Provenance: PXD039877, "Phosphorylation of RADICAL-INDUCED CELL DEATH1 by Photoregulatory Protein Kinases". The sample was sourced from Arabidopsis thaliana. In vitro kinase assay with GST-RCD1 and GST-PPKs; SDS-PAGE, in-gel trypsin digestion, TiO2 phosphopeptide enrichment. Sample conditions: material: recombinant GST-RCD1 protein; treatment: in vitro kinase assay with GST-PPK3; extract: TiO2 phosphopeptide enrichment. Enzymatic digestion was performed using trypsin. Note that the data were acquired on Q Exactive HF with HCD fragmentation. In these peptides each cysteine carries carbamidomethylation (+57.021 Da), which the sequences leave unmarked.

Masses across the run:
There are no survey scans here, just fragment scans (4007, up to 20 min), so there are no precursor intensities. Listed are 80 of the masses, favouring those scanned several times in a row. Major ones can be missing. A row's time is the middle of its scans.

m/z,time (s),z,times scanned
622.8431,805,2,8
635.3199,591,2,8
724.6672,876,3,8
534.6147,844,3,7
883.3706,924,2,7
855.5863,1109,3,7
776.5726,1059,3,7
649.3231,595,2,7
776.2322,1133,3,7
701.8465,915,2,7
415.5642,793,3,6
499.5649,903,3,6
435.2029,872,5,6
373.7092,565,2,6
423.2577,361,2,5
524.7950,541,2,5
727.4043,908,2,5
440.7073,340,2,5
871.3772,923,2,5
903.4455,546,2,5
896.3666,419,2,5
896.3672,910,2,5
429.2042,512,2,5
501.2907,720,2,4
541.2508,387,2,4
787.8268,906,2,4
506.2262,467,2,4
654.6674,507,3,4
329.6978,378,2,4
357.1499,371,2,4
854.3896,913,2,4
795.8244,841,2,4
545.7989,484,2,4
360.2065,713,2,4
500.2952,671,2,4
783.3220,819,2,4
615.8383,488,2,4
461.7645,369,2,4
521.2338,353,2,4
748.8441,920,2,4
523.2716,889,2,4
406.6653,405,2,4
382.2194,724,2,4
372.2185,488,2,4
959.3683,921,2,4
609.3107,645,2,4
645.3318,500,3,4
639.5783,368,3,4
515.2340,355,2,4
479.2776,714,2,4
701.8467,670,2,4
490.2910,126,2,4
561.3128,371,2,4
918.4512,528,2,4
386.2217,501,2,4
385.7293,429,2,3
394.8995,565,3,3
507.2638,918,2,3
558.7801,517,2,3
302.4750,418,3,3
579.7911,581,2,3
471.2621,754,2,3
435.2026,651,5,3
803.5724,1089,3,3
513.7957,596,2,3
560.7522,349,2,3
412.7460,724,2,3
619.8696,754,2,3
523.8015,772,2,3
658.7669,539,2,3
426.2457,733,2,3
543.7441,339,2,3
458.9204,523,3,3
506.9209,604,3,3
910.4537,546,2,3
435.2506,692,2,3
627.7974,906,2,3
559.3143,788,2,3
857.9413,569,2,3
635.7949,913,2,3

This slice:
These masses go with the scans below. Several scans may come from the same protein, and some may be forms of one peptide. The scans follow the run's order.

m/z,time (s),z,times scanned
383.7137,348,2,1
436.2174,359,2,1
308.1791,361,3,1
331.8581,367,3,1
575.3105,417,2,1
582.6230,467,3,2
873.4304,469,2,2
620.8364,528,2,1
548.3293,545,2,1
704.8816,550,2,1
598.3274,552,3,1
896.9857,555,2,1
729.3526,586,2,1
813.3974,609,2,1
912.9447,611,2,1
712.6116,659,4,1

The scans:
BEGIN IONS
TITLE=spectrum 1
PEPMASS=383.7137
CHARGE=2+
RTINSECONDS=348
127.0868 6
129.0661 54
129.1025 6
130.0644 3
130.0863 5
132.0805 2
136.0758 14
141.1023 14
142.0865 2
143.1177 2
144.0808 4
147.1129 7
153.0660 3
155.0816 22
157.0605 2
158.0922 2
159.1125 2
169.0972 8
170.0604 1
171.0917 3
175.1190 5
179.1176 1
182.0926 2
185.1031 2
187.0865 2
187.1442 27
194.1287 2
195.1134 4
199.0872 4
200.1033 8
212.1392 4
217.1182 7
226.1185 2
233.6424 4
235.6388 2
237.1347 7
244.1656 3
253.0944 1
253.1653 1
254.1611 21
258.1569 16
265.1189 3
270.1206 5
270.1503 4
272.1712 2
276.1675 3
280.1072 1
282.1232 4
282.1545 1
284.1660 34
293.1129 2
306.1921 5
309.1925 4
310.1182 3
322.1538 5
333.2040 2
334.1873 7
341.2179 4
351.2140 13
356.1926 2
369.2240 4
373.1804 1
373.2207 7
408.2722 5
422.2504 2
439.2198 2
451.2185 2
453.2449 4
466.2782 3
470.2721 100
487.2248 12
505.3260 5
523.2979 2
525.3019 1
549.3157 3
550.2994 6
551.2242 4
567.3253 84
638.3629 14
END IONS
Candidates, best first: {"GAAPPRPT": 0.98}
From: non-specific serine/threonine protein kinase (AXX17_At3g03350, A0A384KXE3)
Ions assigned:
217.1182	y2
373.2207	y3
470.2721	y4
235.6388	y4^2+
567.3253	y5
284.1660	y5^2+
638.3629	y6
129.0661	b2
200.1033	b3
356.1926	y3-NH3
453.2449	y4-NH3
549.3157	y5-H2O
182.0926	b3-H2O
141.1023	AP-CO internal
169.0972	AP internal
195.1134	PP internal
254.1611	PR internal
351.2140	PPR internal
422.2504	APPR internal

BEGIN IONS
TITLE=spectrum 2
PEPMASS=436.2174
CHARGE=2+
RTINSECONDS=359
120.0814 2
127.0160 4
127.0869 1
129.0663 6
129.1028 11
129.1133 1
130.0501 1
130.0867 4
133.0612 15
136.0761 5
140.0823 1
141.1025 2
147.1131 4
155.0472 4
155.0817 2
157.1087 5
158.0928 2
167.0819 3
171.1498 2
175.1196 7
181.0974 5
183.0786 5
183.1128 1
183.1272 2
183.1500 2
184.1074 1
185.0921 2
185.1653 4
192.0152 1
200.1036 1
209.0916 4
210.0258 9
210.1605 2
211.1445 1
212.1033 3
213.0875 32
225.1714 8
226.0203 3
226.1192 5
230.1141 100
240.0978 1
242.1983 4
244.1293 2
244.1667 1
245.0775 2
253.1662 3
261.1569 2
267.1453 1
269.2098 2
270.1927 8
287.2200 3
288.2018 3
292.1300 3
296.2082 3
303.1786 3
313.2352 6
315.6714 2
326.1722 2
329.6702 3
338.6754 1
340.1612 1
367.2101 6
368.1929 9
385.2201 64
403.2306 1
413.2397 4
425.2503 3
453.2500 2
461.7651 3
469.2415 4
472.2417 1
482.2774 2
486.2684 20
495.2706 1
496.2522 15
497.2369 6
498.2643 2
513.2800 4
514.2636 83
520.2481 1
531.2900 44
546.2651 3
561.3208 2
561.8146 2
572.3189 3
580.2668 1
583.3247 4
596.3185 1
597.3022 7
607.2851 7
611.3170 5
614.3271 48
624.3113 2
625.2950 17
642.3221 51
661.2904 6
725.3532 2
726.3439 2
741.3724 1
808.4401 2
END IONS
Candidates, best first: {"RLDEQPN": 0.98}
From: non-specific serine/threonine protein kinase (AXX17_At3g03350, A0A384KXE3)
Ions assigned:
133.0612	y1
230.1141	y2
270.1927	b2
385.2201	b3
514.2636	b4
642.3221	b5
212.1033	y2-H2O
213.0875	y2-NH3
340.1612	y3-H2O
253.1662	b2-NH3
367.2101	b3-H2O
368.1929	b3-NH3
496.2522	b4-H2O
497.2369	b4-NH3
624.3113	b5-H2O
625.2950	b5-NH3
129.1133	a1
242.1983	a2
486.2684	a4
614.3271	a5
226.1192	QP internal
245.0775	DE internal

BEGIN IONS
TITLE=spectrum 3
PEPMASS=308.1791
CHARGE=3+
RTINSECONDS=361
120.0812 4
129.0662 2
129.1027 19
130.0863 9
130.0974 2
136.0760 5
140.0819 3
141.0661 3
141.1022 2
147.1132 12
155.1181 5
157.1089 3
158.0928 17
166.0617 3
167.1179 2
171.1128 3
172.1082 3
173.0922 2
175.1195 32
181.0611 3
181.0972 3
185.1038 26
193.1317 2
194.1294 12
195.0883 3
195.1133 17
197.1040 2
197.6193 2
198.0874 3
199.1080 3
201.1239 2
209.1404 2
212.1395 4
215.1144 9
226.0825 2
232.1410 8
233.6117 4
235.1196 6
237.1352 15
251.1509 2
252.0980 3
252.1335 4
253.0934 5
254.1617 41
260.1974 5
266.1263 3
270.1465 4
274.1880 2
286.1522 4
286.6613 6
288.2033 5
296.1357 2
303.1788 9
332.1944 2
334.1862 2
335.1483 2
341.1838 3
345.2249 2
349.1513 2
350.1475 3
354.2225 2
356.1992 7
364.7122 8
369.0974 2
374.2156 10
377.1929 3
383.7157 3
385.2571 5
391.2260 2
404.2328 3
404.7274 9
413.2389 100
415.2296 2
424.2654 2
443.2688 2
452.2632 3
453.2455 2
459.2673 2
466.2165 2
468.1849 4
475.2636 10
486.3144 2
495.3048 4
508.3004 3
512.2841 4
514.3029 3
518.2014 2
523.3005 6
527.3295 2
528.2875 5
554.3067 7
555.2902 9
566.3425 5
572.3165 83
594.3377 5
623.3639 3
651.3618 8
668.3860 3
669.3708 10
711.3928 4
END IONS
Candidates, best first: {"PPRPTAAGR": 0.99}
From: non-specific serine/threonine protein kinase (AXX17_At3g03350, A0A384KXE3)
Ions assigned:
175.1195	y1
232.1410	y2
303.1788	y3
374.2156	y4
475.2636	y5
572.3165	y6
286.6613	y6^2+
364.7122	y7^2+
413.2389	y8^2+
195.1133	b2
157.1089	y1-H2O
158.0928	y1-NH3
215.1144	y2-NH3
286.1522	y3-NH3
554.3067	y6-H2O
555.2902	y6-NH3
711.3928	y7-NH3
356.1992	y7-NH3^2+
404.2328	y8-H2O^2+
404.7274	y8-NH3^2+
334.1862	b3-NH3
167.1179	a2
129.0662	AG internal
171.1128	PT-CO internal
173.0922	TA internal
181.0972	PT-H2O internal
199.1080	PT internal
252.1335	PTA-H2O internal
254.1617	PR internal
270.1465	PTA internal
341.1838	PTAA internal
452.2632	PRPT internal
523.3005	PRPTA internal
594.3377	PRPTAA internal

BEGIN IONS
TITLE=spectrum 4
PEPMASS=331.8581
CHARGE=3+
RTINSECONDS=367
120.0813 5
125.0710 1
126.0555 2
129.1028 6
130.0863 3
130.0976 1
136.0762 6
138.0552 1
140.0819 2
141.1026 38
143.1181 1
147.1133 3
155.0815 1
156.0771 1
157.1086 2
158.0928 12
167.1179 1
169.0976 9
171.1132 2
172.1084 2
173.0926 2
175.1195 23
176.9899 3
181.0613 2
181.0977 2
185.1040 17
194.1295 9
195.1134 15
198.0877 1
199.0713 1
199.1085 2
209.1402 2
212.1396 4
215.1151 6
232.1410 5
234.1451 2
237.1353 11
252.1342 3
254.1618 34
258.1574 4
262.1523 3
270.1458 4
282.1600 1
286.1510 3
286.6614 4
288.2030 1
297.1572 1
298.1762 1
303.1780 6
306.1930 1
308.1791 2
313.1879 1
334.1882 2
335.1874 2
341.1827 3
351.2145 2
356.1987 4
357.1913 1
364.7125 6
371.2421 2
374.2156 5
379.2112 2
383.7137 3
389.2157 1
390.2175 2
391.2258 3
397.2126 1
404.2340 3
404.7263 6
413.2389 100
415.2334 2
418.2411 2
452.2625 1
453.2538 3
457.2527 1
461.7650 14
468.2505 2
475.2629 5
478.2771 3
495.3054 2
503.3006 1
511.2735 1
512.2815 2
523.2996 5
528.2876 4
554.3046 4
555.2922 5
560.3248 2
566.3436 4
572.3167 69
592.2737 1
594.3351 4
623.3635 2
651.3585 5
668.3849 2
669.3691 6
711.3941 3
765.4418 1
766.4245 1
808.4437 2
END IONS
Relative to scan 3, the neutral mass is about 71.04 Da heavier. Recurring here: that scan's y2, y3, y4, y5, y6, y6^2+, y7^2+ and y8^2+.
Candidates, best first: {"APPRPTAAGR": 0.99}
From: non-specific serine/threonine protein kinase (AXX17_At3g03350, A0A384KXE3)
Ions assigned:
175.1195	y1
232.1410	y2
303.1780	y3
374.2156	y4
475.2629	y5
572.3167	y6
286.6614	y6^2+
364.7125	y7^2+
413.2389	y8^2+
461.7650	y9^2+
308.1791	y9^3+
169.0976	b2
157.1086	y1-H2O
158.0928	y1-NH3
215.1151	y2-NH3
286.1510	y3-NH3
357.1913	y4-NH3
457.2527	y5-H2O
554.3046	y6-H2O
555.2922	y6-NH3
711.3941	y7-NH3
356.1987	y7-NH3^2+
808.4437	y8-NH3
404.7263	y8-NH3^2+
453.2538	y9-NH3^2+
141.1026	a2
155.0815	TA-H2O internal
167.1179	PP-CO internal
171.1132	PT-CO internal
173.0926	TA internal
181.0977	PT-H2O internal
195.1134	PP internal
199.1085	PT internal
252.1342	PTA-H2O internal
254.1618	PR internal
270.1458	PTA internal
341.1827	PTAA internal
351.2145	PPR internal
452.2625	PRPT internal
523.2996	PRPTA internal
594.3351	PRPTAA internal

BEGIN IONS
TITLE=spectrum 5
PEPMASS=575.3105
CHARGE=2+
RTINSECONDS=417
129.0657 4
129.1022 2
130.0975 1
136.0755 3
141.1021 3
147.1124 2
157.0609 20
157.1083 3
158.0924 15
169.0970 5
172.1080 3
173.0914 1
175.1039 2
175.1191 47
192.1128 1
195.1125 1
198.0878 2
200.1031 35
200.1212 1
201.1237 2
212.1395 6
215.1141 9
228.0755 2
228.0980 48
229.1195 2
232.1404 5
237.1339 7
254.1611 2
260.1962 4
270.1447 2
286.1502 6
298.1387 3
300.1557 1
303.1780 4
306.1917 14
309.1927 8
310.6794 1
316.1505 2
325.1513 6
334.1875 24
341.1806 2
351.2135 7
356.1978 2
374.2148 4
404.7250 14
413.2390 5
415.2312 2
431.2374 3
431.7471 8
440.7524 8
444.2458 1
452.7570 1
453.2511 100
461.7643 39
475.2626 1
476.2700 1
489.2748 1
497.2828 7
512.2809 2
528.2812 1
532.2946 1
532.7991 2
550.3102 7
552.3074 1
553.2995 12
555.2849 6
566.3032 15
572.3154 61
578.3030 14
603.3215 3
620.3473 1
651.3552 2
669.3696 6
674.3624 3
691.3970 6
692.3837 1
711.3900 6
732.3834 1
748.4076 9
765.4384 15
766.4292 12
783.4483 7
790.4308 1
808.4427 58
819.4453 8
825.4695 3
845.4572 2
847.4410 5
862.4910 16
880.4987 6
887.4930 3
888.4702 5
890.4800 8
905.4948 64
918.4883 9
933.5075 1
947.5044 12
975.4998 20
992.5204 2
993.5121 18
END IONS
Compared with scan 4, this peptide measures about 156.05 Da heavier. The peaks in common include scan 4's y1, y2, y3, y4, y5, y6, y8^2+ and y9^2+. Shifted by that mass: scan 4's b2 to 325.1513 (b4 here).
Candidates, best first: {"(fo)-GAAPPRPTAAGR": 0.85}
From: non-specific serine/threonine protein kinase (AXX17_At3g03350, A0A384KXE3)
Ions assigned:
175.1191	y1
232.1404	y2
303.1780	y3
374.2148	y4
475.2626	y5
572.3154	y6
825.4695	y8
413.2390	y8^2+
461.7643	y9^2+
497.2828	y10^2+
532.7991	y11^2+
157.0609	b2
228.0980	b3
325.1513	b4
578.3030	b6
847.4410	b9
918.4883	b10
975.4998	b11
157.1083	y1-H2O
158.0924	y1-NH3
215.1141	y2-NH3
286.1502	y3-NH3
555.2849	y6-NH3
711.3900	y7-NH3
356.1978	y7-NH3^2+
808.4427	y8-NH3
404.7250	y8-NH3^2+
905.4948	y9-NH3
452.7570	y9-H2O^2+
453.2511	y9-NH3^2+
129.0657	a2
200.1031	a3
550.3102	a6
819.4453	a9
890.4800	a10
947.5044	a11
566.3032	precursor-H2O^2+
141.1021	AP-CO internal
169.0970	AP internal
173.0914	TA internal
195.1125	PP internal
254.1611	PR internal
270.1447	PTA internal
341.1806	PTAA internal
351.2135	PPR internal
620.3473	PPRPTA internal

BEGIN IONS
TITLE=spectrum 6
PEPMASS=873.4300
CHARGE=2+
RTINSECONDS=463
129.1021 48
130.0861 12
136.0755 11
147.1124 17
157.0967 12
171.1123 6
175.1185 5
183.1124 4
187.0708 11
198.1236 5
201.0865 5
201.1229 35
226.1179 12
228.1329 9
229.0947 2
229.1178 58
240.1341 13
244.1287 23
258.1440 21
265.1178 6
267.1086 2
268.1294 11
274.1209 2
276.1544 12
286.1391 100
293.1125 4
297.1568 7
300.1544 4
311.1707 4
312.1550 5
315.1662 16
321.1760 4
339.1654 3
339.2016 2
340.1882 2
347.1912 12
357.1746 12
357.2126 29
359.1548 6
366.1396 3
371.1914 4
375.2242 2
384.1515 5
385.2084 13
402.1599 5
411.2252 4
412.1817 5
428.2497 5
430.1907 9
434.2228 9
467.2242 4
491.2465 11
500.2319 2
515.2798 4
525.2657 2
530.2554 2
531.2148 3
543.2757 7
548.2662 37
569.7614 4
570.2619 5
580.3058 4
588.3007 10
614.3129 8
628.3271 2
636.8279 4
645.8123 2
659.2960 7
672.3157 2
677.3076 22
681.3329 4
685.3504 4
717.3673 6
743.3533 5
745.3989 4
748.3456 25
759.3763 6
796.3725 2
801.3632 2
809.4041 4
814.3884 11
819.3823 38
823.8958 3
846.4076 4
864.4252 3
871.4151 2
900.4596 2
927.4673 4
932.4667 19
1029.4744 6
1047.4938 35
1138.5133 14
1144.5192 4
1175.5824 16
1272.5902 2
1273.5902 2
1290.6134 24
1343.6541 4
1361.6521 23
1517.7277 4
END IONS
Candidates, best first: {"VEGVADKDIAAEGGSAEK": 0.99}
From: non-specific serine/threonine protein kinase (AXX17_At3g03350, A0A384KXE3)
Ions assigned:
147.1124	y1
276.1544	y2
347.1912	y3
434.2228	y4
491.2465	y5
548.2662	y6
677.3076	y7
748.3456	y8
819.3823	y9
932.4667	y10
1047.4938	y11
1175.5824	y12
588.3007	y12^2+
1290.6134	y13
645.8123	y13^2+
1361.6521	y14
681.3329	y14^2+
1517.7277	y16
759.3763	y16^2+
823.8958	y17^2+
229.1178	b2
286.1391	b3
385.2084	b4
814.3884	b8
927.4673	b9
129.1021	y1-H2O
130.0861	y1-NH3
530.2554	y6-H2O
659.2960	y7-H2O
1029.4744	y11-H2O
1273.5902	y13-NH3
268.1294	b3-H2O
201.1229	a2
258.1440	a3
357.2126	a4
864.4252	precursor-H2O^2+
157.0967	GV internal
171.1123	VA internal
187.0708	EG internal
201.0865	AE internal
228.1329	GVA internal
244.1287	DK internal
300.1544	DIA internal
315.1662	ADK internal
357.1746	EGVA internal
359.1548	DKD internal
371.1914	DIAA internal
428.2497	KDIA internal
430.1907	ADKD internal

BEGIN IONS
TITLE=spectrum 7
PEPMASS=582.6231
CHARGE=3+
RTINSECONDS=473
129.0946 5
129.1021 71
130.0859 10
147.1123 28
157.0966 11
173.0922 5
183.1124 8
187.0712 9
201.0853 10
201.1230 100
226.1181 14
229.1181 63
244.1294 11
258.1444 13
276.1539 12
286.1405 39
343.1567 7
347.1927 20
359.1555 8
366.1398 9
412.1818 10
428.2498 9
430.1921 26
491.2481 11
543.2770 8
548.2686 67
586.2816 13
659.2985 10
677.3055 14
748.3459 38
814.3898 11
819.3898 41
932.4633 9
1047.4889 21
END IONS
The same neutral mass as scan 6, at another charge and at about the same time. The peaks in common include scan 6's y3, y5, y6, y7, y8, y9, y10 and y11.
Candidates, best first: {"VEGVADKDIAAEGGSAEK": 0.99}
From: non-specific serine/threonine protein kinase (AXX17_At3g03350, A0A384KXE3)
Ions assigned:
147.1123	y1
276.1539	y2
347.1927	y3
491.2481	y5
548.2686	y6
677.3055	y7
748.3459	y8
819.3898	y9
932.4633	y10
1047.4889	y11
229.1181	b2
286.1405	b3
814.3898	b8
129.1021	y1-H2O
130.0859	y1-NH3
659.2985	y7-H2O
201.1230	a2
258.1444	a3
157.0966	GV internal
173.0922	AE-CO internal
187.0712	EG internal
201.0853	AE internal
244.1294	DK internal
359.1555	DKD internal
428.2498	KDIA internal
430.1921	ADKD internal

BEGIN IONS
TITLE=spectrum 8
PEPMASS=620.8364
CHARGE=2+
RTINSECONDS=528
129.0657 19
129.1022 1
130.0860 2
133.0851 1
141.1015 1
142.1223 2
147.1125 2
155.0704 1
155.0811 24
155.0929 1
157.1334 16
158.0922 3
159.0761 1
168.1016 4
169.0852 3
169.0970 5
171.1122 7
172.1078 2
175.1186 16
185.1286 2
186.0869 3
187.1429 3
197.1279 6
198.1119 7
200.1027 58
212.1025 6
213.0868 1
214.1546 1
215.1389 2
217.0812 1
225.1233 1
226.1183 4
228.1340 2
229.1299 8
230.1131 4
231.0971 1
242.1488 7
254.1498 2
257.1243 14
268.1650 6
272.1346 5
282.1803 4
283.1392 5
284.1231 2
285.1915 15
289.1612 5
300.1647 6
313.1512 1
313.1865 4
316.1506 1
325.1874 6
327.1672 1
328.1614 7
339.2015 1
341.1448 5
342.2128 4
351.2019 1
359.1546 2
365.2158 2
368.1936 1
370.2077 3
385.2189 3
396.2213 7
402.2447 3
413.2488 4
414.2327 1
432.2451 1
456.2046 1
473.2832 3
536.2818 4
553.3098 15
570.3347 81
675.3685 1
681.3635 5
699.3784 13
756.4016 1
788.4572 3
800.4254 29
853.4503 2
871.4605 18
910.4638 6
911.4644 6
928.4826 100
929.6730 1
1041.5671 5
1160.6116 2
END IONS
Candidates, best first: {"AGAIGATEPALNR": 0.99}
From: non-specific serine/threonine protein kinase (AXX17_At3g03350, A0A384KXE3)
Ions assigned:
175.1186	y1
289.1612	y2
402.2447	y3
473.2832	y4
570.3347	y5
699.3784	y6
800.4254	y7
871.4605	y8
928.4826	y9
1041.5671	y10
129.0657	b2
200.1027	b3
313.1865	b4
370.2077	b5
158.0922	y1-NH3
272.1346	y2-NH3
385.2189	y3-NH3
553.3098	y5-NH3
681.3635	y6-H2O
853.4503	y8-H2O
910.4638	y9-H2O
911.4644	y9-NH3
172.1078	a3
285.1915	a4
342.2128	a5
141.1015	PA-CO internal
157.1334	AI-CO internal
169.0970	PA internal
171.1122	IG internal
185.1286	AI internal
212.1025	GAT-H2O internal
213.0868	TE-H2O internal
228.1340	LN internal
230.1131	GAT internal
231.0971	TE internal
242.1488	GAI internal
282.1803	PAL internal
359.1546	GATE internal
396.2213	PALN internal

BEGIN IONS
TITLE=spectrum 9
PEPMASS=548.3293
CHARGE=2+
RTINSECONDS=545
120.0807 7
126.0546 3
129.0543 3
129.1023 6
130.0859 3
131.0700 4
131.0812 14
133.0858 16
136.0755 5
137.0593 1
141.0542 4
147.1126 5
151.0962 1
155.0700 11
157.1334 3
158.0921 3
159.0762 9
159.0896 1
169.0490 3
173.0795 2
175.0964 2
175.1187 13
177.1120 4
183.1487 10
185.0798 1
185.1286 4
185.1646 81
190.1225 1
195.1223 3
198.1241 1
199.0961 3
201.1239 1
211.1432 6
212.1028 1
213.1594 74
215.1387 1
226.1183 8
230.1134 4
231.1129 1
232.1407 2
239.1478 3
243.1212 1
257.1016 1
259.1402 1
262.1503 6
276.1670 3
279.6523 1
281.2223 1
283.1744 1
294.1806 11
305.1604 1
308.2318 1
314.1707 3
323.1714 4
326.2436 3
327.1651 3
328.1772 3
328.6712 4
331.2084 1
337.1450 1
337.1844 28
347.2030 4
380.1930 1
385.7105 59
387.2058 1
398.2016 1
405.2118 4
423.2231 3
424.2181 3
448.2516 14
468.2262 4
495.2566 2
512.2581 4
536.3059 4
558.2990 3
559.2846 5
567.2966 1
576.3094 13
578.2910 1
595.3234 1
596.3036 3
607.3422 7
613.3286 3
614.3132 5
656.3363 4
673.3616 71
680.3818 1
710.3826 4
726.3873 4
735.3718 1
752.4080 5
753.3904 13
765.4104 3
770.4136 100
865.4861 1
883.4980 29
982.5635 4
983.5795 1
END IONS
Candidates, best first: {"IVLPPQTATR": 0.99}
From: non-specific serine/threonine protein kinase (AXX17_At3g03350, A0A384KXE3)
Ions assigned:
175.1187	y1
276.1670	y2
347.2030	y3
448.2516	y4
576.3094	y5
673.3616	y6
337.1844	y6^2+
770.4136	y7
385.7105	y7^2+
883.4980	y8
982.5635	y9
213.1594	b2
326.2436	b3
158.0921	y1-NH3
259.1402	y2-NH3
558.2990	y5-H2O
559.2846	y5-NH3
279.6523	y5-H2O^2+
656.3363	y6-NH3
328.1772	y6-H2O^2+
328.6712	y6-NH3^2+
752.4080	y7-H2O
753.3904	y7-NH3
865.4861	y8-H2O
308.2318	b3-H2O
185.1646	a2
183.1487	LP-CO internal
198.1241	PQ-CO internal
211.1432	LP internal
212.1028	QT-H2O internal
226.1183	PQ internal
230.1134	QT internal
323.1714	PPQ internal
327.1651	PQT internal
398.2016	PQTA internal
424.2181	PPQT internal
495.2566	PPQTA internal
596.3036	PPQTAT internal

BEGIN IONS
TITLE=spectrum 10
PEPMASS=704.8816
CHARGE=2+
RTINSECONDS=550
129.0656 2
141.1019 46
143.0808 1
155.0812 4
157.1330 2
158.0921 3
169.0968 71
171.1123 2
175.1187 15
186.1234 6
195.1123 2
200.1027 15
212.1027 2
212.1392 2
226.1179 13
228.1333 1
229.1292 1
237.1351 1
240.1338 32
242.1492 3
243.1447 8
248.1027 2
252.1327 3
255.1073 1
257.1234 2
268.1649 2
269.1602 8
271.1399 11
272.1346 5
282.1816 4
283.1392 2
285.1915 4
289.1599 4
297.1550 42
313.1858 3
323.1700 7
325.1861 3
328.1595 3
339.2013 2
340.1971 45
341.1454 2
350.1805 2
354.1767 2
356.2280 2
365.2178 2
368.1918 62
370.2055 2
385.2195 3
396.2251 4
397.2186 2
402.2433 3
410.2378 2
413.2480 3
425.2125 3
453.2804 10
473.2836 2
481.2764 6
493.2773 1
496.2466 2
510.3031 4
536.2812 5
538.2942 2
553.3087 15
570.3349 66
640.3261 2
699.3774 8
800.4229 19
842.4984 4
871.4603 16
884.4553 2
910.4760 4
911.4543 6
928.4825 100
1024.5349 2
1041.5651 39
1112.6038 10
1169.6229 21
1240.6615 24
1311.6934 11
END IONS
Against scan 8, the neutral mass is about 168.09 Da heavier. Shared peaks include scan 8's y3, y4, y5, y6, y7, y8, y9 and y10. Moved by the same mass: scan 8's b2 to 297.1550 (b4 here), b3 to 368.1918 (b5 here), b4 to 481.2764 (b6 here), b5 to 538.2942 (b7 here).
Candidates, best first: {"PAAGAIGATEPALNR": 0.99}
From: non-specific serine/threonine protein kinase (AXX17_At3g03350, A0A384KXE3)
Ions assigned:
175.1187	y1
289.1599	y2
402.2433	y3
473.2836	y4
570.3349	y5
699.3774	y6
800.4229	y7
871.4603	y8
928.4825	y9
1041.5651	y10
1112.6038	y11
1169.6229	y12
1240.6615	y13
1311.6934	y14
169.0968	b2
240.1338	b3
297.1550	b4
368.1918	b5
481.2764	b6
538.2942	b7
158.0921	y1-NH3
272.1346	y2-NH3
385.2195	y3-NH3
553.3087	y5-NH3
910.4760	y9-H2O
911.4543	y9-NH3
1024.5349	y10-NH3
350.1805	b5-H2O
141.1019	a2
212.1392	a3
269.1602	a4
340.1971	a5
453.2804	a6
510.3031	a7
129.0656	AG internal
143.0808	AA internal
171.1123	IG internal
200.1027	AAG internal
228.1333	LN internal
242.1492	GAI internal
271.1399	AAGA internal
282.1816	PAL internal
313.1858	AGAI internal
396.2251	PALN internal

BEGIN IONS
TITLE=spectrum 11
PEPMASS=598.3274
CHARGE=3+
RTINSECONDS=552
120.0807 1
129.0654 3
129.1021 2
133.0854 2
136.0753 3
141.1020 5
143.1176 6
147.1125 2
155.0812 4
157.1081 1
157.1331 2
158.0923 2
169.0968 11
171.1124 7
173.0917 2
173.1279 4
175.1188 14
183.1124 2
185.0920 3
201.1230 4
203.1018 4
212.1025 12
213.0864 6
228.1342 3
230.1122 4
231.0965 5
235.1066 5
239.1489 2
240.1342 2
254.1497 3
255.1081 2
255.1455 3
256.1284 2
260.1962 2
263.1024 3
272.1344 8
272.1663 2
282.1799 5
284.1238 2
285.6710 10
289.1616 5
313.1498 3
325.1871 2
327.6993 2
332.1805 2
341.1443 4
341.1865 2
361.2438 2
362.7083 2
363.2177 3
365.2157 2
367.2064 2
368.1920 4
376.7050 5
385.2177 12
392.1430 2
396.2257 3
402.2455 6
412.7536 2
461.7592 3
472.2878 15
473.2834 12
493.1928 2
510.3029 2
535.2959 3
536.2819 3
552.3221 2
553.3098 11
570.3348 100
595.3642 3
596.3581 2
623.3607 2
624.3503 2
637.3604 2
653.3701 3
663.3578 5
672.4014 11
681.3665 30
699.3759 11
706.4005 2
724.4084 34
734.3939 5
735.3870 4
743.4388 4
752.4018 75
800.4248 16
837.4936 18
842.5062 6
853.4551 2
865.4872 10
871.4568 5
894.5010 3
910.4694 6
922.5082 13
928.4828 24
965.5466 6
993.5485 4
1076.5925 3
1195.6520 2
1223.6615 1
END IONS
Relative to scan 10, this peptide measures about 384.21 Da heavier. Recurring here: scan 10's y2, y3, y4, y5, y6, y7, y8 and y9. Shifted by that mass: that scan's b2 to 553.3098 (b5 here), b3 to 624.3503 (b6 here), b4 to 681.3665 (b7 here), b5 to 752.4018 (b8 here), b6 to 865.4872 (b9 here).
Candidates, best first: {"EVRPAAGAIGATEPALNR": 0.99}
From: non-specific serine/threonine protein kinase (AXX17_At3g03350, A0A384KXE3)
Ions assigned:
175.1188	y1
289.1616	y2
402.2455	y3
473.2834	y4
570.3348	y5
285.6710	y5^2+
699.3759	y6
800.4248	y7
871.4568	y8
928.4828	y9
385.2177	b3
553.3098	b5
624.3503	b6
681.3665	b7
341.1865	b7^2+
752.4018	b8
376.7050	b8^2+
865.4872	b9
922.5082	b10
461.7592	b10^2+
993.5485	b11
157.1081	y1-H2O
158.0923	y1-NH3
272.1344	y2-NH3
853.4551	y8-H2O
910.4694	y9-H2O
367.2064	b3-H2O
368.1920	b3-NH3
535.2959	b5-H2O
536.2819	b5-NH3
663.3578	b7-H2O
332.1805	b7-H2O^2+
734.3939	b8-H2O
1076.5925	b12-H2O
201.1230	a2
653.3701	a7
724.4084	a8
837.4936	a9
965.5466	a11
129.0654	AG internal
141.1020	PA-CO internal
143.1176	IG-CO internal
155.0812	AT-H2O internal
169.0968	PA internal
171.1124	IG internal
173.0917	AT internal
203.1018	TE-CO internal
212.1025	GAT-H2O internal
213.0864	TE-H2O internal
228.1342	LN internal
230.1122	GAT internal
231.0965	TE internal
240.1342	PAA internal
282.1799	PAL internal
396.2257	PALN internal

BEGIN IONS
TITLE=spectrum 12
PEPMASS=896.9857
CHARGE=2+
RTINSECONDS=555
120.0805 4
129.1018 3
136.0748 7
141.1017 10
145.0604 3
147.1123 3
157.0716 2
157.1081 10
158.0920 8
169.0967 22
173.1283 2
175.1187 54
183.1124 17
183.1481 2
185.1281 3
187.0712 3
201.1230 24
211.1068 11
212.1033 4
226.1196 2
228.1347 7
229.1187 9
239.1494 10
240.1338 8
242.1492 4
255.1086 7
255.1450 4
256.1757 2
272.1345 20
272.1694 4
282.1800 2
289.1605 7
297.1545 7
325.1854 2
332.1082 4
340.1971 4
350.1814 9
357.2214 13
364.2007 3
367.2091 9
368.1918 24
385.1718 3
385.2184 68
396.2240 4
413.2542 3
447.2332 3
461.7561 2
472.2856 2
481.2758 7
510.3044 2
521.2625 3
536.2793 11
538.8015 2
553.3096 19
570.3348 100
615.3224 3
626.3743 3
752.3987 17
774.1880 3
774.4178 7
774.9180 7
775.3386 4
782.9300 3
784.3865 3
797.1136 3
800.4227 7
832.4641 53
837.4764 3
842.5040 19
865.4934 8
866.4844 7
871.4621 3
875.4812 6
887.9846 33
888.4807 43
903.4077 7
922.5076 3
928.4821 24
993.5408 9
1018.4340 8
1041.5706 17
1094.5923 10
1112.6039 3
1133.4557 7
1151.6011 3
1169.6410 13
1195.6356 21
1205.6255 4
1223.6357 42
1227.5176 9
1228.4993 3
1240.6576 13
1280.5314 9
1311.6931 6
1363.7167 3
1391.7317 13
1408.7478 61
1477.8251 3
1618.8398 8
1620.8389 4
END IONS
Same neutral mass as scan 11, in a different charge state and at about the same time. The peaks in common include scan 11's b10^2+, b11, y1, y2, y5, y7, y8 and y9.
Candidates, best first: {"EVRPAAGAIGATEPALNR": 0.99}
From: non-specific serine/threonine protein kinase (AXX17_At3g03350, A0A384KXE3)
Ions assigned:
175.1187	y1
289.1605	y2
570.3348	y5
800.4227	y7
871.4621	y8
928.4821	y9
1041.5706	y10
1112.6039	y11
1169.6410	y12
1240.6576	y13
1311.6931	y14
1408.7478	y15
782.9300	y16^2+
832.4641	y17^2+
229.1187	b2
385.2184	b3
553.3096	b5
752.3987	b8
865.4934	b9
922.5076	b10
461.7561	b10^2+
993.5408	b11
1094.5923	b12
1223.6357	b13
1391.7317	b15
1618.8398	b17
157.1081	y1-H2O
158.0920	y1-NH3
272.1345	y2-NH3
1151.6011	y12-H2O
774.4178	y16-NH3^2+
211.1068	b2-H2O
367.2091	b3-H2O
368.1918	b3-NH3
536.2793	b5-NH3
538.8015	b12-H2O^2+
1205.6255	b13-H2O
201.1230	a2
357.2214	a3
1195.6356	a13
887.9846	precursor-H2O^2+
888.4807	precursor-NH3^2+
141.1017	PA-CO internal
169.0967	PA internal
185.1281	AI internal
228.1347	LN internal
240.1338	PAA internal
242.1492	GAI internal
256.1757	VR internal
282.1800	PAL internal
297.1545	PAAG internal
396.2240	PALN internal
481.2758	PAAGAI internal
774.9180	y16-NH3^2+ isotope

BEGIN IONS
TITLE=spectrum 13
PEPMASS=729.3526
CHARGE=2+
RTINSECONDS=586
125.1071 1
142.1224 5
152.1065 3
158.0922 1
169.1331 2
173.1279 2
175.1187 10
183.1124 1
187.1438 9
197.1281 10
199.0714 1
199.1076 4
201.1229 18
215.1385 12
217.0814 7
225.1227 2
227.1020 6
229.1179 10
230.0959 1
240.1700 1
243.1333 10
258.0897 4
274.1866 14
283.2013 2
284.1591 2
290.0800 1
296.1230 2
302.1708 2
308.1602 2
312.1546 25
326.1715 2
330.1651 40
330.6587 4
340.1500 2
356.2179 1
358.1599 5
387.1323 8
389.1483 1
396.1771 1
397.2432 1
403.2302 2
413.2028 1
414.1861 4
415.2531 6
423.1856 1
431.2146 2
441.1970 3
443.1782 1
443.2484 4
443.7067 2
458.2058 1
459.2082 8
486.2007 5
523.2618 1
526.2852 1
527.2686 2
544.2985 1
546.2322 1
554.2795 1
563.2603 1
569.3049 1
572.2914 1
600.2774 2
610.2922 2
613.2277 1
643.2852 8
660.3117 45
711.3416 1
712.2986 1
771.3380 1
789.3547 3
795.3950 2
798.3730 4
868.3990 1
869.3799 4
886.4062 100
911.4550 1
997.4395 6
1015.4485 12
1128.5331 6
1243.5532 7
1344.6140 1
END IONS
Candidates, best first: {"LTDLEPEPCEVR": 0.99}
From: non-specific serine/threonine protein kinase (AXX17_At3g03350, A0A384KXE3)
Ions assigned:
175.1187	y1
274.1866	y2
403.2302	y3
563.2603	y4
660.3117	y5
789.3547	y6
886.4062	y7
443.7067	y7^2+
1015.4485	y8
1128.5331	y9
1243.5532	y10
1344.6140	y11
215.1385	b2
330.1651	b3
443.2484	b4
572.2914	b5
158.0922	y1-NH3
546.2322	y4-NH3
643.2852	y5-NH3
771.3380	y6-H2O
868.3990	y7-H2O
869.3799	y7-NH3
997.4395	y8-H2O
197.1281	b2-H2O
312.1546	b3-H2O
554.2795	b5-H2O
187.1438	a2
302.1708	a3
415.2531	a4
544.2985	a5
199.0714	TD-H2O internal
199.1076	EP-CO internal
201.1229	DL-CO internal
217.0814	TD internal
225.1227	LE-H2O internal
227.1020	EP internal
229.1179	DL internal
230.0959	PC-CO internal
243.1333	LE internal
258.0897	PC internal
290.0800	CE internal
340.1500	DLE-H2O internal
358.1599	DLE internal
387.1323	EPC internal
389.1483	CEV internal
459.2082	TDLE internal
486.2007	PCEV internal
613.2277	PEPCE internal
712.2986	PEPCEV internal

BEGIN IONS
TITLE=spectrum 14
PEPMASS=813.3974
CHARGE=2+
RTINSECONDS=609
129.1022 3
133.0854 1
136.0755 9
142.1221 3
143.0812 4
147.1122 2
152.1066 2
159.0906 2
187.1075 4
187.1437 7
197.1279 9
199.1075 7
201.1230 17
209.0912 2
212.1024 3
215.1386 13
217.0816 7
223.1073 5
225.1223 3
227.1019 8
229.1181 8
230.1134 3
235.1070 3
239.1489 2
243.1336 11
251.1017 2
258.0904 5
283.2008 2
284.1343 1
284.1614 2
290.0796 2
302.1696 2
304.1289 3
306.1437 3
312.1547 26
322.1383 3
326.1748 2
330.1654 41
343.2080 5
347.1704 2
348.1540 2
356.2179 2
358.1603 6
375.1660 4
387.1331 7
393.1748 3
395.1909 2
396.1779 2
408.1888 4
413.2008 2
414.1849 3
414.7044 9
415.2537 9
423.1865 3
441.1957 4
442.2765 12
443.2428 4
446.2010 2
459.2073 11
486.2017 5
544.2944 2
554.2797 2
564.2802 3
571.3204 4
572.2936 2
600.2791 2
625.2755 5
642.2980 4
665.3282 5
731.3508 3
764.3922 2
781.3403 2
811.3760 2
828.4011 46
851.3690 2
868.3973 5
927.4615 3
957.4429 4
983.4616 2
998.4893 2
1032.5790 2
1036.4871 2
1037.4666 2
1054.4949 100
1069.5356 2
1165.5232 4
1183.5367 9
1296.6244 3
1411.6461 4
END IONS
Compared with scan 13, the neutral mass is about 168.09 Da heavier. Recurring here: that scan's b2, b3 and b5. Moved by the same mass: that scan's y1 to 343.2080 (y3 here), y2 to 442.2765 (y4 here), y3 to 571.3204 (y5 here), y4 to 731.3508 (y6 here), y5 to 828.4011 (y7 here).
Candidates, best first: {"LTDLEPEPCEVRPA": 0.99}
From: non-specific serine/threonine protein kinase (AXX17_At3g03350, A0A384KXE3)
Ions assigned:
187.1075	y2
343.2080	y3
442.2765	y4
571.3204	y5
731.3508	y6
828.4011	y7
414.7044	y7^2+
957.4429	y8
1054.4949	y9
1183.5367	y10
1296.6244	y11
1411.6461	y12
215.1386	b2
330.1654	b3
572.2936	b5
811.3760	y7-NH3
1036.4871	y9-H2O
1165.5232	y10-H2O
197.1279	b2-H2O
312.1547	b3-H2O
554.2797	b5-H2O
1037.4666	b9-H2O
187.1437	a2
302.1696	a3
544.2944	a5
199.1075	EP-CO internal
201.1230	DL-CO internal
209.0912	EP-H2O internal
217.0816	TD internal
225.1223	LE-H2O internal
227.1019	EP internal
229.1181	DL internal
243.1336	LE internal
258.0904	PC internal
290.0796	CE internal
358.1603	DLE internal
387.1331	EPC internal
459.2073	TDLE internal
486.2017	PCEV internal
642.2980	PCEVR internal

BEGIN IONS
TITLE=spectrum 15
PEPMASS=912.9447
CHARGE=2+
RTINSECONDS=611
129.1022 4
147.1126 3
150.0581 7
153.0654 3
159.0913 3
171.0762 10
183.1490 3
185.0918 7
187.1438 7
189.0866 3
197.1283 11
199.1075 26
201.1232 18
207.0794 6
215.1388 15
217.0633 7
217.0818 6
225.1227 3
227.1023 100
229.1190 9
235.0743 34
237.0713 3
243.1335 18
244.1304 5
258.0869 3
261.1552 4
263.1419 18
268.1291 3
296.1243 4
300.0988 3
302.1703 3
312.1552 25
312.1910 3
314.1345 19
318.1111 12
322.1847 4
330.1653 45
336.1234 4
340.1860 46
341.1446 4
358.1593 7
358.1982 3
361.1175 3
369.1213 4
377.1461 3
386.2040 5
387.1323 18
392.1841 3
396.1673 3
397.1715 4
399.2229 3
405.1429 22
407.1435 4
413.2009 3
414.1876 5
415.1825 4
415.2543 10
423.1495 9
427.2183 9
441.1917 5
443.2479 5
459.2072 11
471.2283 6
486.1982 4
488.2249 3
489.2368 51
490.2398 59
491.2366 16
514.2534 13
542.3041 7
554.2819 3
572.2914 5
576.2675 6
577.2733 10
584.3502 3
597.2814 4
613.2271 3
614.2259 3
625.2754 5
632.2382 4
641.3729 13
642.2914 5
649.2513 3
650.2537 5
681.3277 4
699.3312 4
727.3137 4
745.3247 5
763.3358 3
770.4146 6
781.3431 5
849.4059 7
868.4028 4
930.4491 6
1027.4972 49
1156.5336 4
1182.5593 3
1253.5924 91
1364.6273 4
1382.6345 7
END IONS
Against scan 14, this peptide measures about 199.09 Da heavier. Shared peaks include that scan's b2, b3 and b5. Shifted by that mass: that scan's y2 to 386.2040 (y5 here), y3 to 542.3041 (y6 here), y4 to 641.3729 (y7 here), y5 to 770.4146 (y8 here), y6 to 930.4491 (y9 here).
Candidates, best first: {"LTDLEPEPCEVRPAAGA": 0.99}
From: non-specific serine/threonine protein kinase (AXX17_At3g03350, A0A384KXE3)
Ions assigned:
386.2040	y5
542.3041	y6
641.3729	y7
770.4146	y8
930.4491	y9
1027.4972	y10
514.2534	y10^2+
1156.5336	y11
1253.5924	y12
1382.6345	y13
215.1388	b2
330.1653	b3
443.2479	b4
572.2914	b5
1364.6273	y13-H2O
197.1283	b2-H2O
312.1552	b3-H2O
554.2819	b5-H2O
187.1438	a2
302.1703	a3
415.2543	a4
340.1860	LEP internal
358.1593	DLE internal
369.1213	EPC-H2O internal
387.1323	EPC internal
459.2072	TDLE internal
486.1982	PCEV internal
613.2271	PEPCE internal

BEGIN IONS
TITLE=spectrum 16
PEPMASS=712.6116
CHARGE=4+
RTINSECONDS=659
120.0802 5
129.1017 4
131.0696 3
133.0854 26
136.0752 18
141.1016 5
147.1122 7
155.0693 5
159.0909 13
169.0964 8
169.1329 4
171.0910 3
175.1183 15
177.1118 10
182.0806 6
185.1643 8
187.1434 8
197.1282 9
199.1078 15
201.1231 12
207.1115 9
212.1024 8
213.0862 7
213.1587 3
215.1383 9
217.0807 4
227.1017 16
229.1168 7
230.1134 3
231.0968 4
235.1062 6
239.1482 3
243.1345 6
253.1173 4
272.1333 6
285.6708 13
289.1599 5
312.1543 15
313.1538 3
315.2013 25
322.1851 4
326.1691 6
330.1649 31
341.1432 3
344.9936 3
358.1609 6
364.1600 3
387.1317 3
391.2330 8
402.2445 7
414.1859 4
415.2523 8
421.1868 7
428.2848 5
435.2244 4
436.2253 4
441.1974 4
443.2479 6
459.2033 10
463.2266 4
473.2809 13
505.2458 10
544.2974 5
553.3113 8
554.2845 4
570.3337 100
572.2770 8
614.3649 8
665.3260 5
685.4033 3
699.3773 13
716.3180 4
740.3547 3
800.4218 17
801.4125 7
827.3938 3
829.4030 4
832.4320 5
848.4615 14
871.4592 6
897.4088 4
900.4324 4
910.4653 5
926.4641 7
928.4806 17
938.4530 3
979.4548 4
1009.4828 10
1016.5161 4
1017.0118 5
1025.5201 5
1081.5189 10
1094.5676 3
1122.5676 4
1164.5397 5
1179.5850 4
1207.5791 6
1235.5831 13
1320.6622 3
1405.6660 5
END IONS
Compared with scan 15, the neutral mass is about 1022.54 Da heavier. The peaks in common include that scan's b2, b3 and b4. Moved by the same mass, divided by the ion's charge: that scan's y10^2+ to 1025.5201 (y20^2+ here).
Candidates, best first: {"LTDLEPEPCEVRPAAGAIGATEPALNR": 0.99}
From: non-specific serine/threonine protein kinase (AXX17_At3g03350, A0A384KXE3)
Ions assigned:
175.1183	y1
289.1599	y2
402.2445	y3
473.2809	y4
570.3337	y5
285.6708	y5^2+
699.3773	y6
800.4218	y7
871.4592	y8
928.4806	y9
1025.5201	y20^2+
215.1383	b2
330.1649	b3
443.2479	b4
272.1333	y2-NH3
553.3113	y5-NH3
910.4653	y9-H2O
1016.5161	y20-H2O^2+
1017.0118	y20-NH3^2+
197.1282	b2-H2O
312.1543	b3-H2O
554.2845	b5-H2O
187.1434	a2
415.2523	a4
141.1016	PA-CO internal
169.0964	PA internal
199.1078	EP-CO internal
201.1231	DL-CO internal
212.1024	GAT-H2O internal
213.0862	TE-H2O internal
217.0807	TD internal
227.1017	EP internal
229.1168	DL internal
230.1134	GAT internal
231.0968	TE internal
243.1345	LE internal
358.1609	DLE internal
387.1317	EPC internal
459.2033	TDLE internal

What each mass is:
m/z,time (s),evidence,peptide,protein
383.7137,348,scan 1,GAAPPRPT,non-specific serine/threonine protein kinase (A0A384KXE3)
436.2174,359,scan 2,RLDEQPN,non-specific serine/threonine protein kinase (A0A384KXE3)
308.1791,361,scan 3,PPRPTAAGR,non-specific serine/threonine protein kinase (A0A384KXE3)
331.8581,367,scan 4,APPRPTAAGR,non-specific serine/threonine protein kinase (A0A384KXE3)
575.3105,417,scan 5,(fo)-GAAPPRPTAAGR,non-specific serine/threonine protein kinase (A0A384KXE3)
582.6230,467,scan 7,VEGVADKDIAAEGGSAEK,non-specific serine/threonine protein kinase (A0A384KXE3)
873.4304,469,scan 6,VEGVADKDIAAEGGSAEK,non-specific serine/threonine protein kinase (A0A384KXE3)
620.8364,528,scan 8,AGAIGATEPALNR,non-specific serine/threonine protein kinase (A0A384KXE3)
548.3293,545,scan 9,IVLPPQTATR,non-specific serine/threonine protein kinase (A0A384KXE3)
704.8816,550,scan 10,PAAGAIGATEPALNR,non-specific serine/threonine protein kinase (A0A384KXE3)
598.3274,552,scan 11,EVRPAAGAIGATEPALNR,non-specific serine/threonine protein kinase (A0A384KXE3)
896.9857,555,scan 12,EVRPAAGAIGATEPALNR,non-specific serine/threonine protein kinase (A0A384KXE3)
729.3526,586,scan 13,LTDLEPEPCEVR,non-specific serine/threonine protein kinase (A0A384KXE3)
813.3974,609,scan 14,LTDLEPEPCEVRPA,non-specific serine/threonine protein kinase (A0A384KXE3)
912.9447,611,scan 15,LTDLEPEPCEVRPAAGA,non-specific serine/threonine protein kinase (A0A384KXE3)
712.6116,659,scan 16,LTDLEPEPCEVRPAAGAIGATEPALNR,non-specific serine/threonine protein kinase (A0A384KXE3)

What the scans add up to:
- Scans 1, 2, 3, 4, 5, 6, 7, 8, 9, 10, 11, 12, 13, 14, 15 and 16: 14 peptides of non-specific serine/threonine protein kinase (AXX17_At3g03350, A0A384KXE3). These scans cover residues 13-19, 29-38, 54-65 and 71-115 of its 701 residues.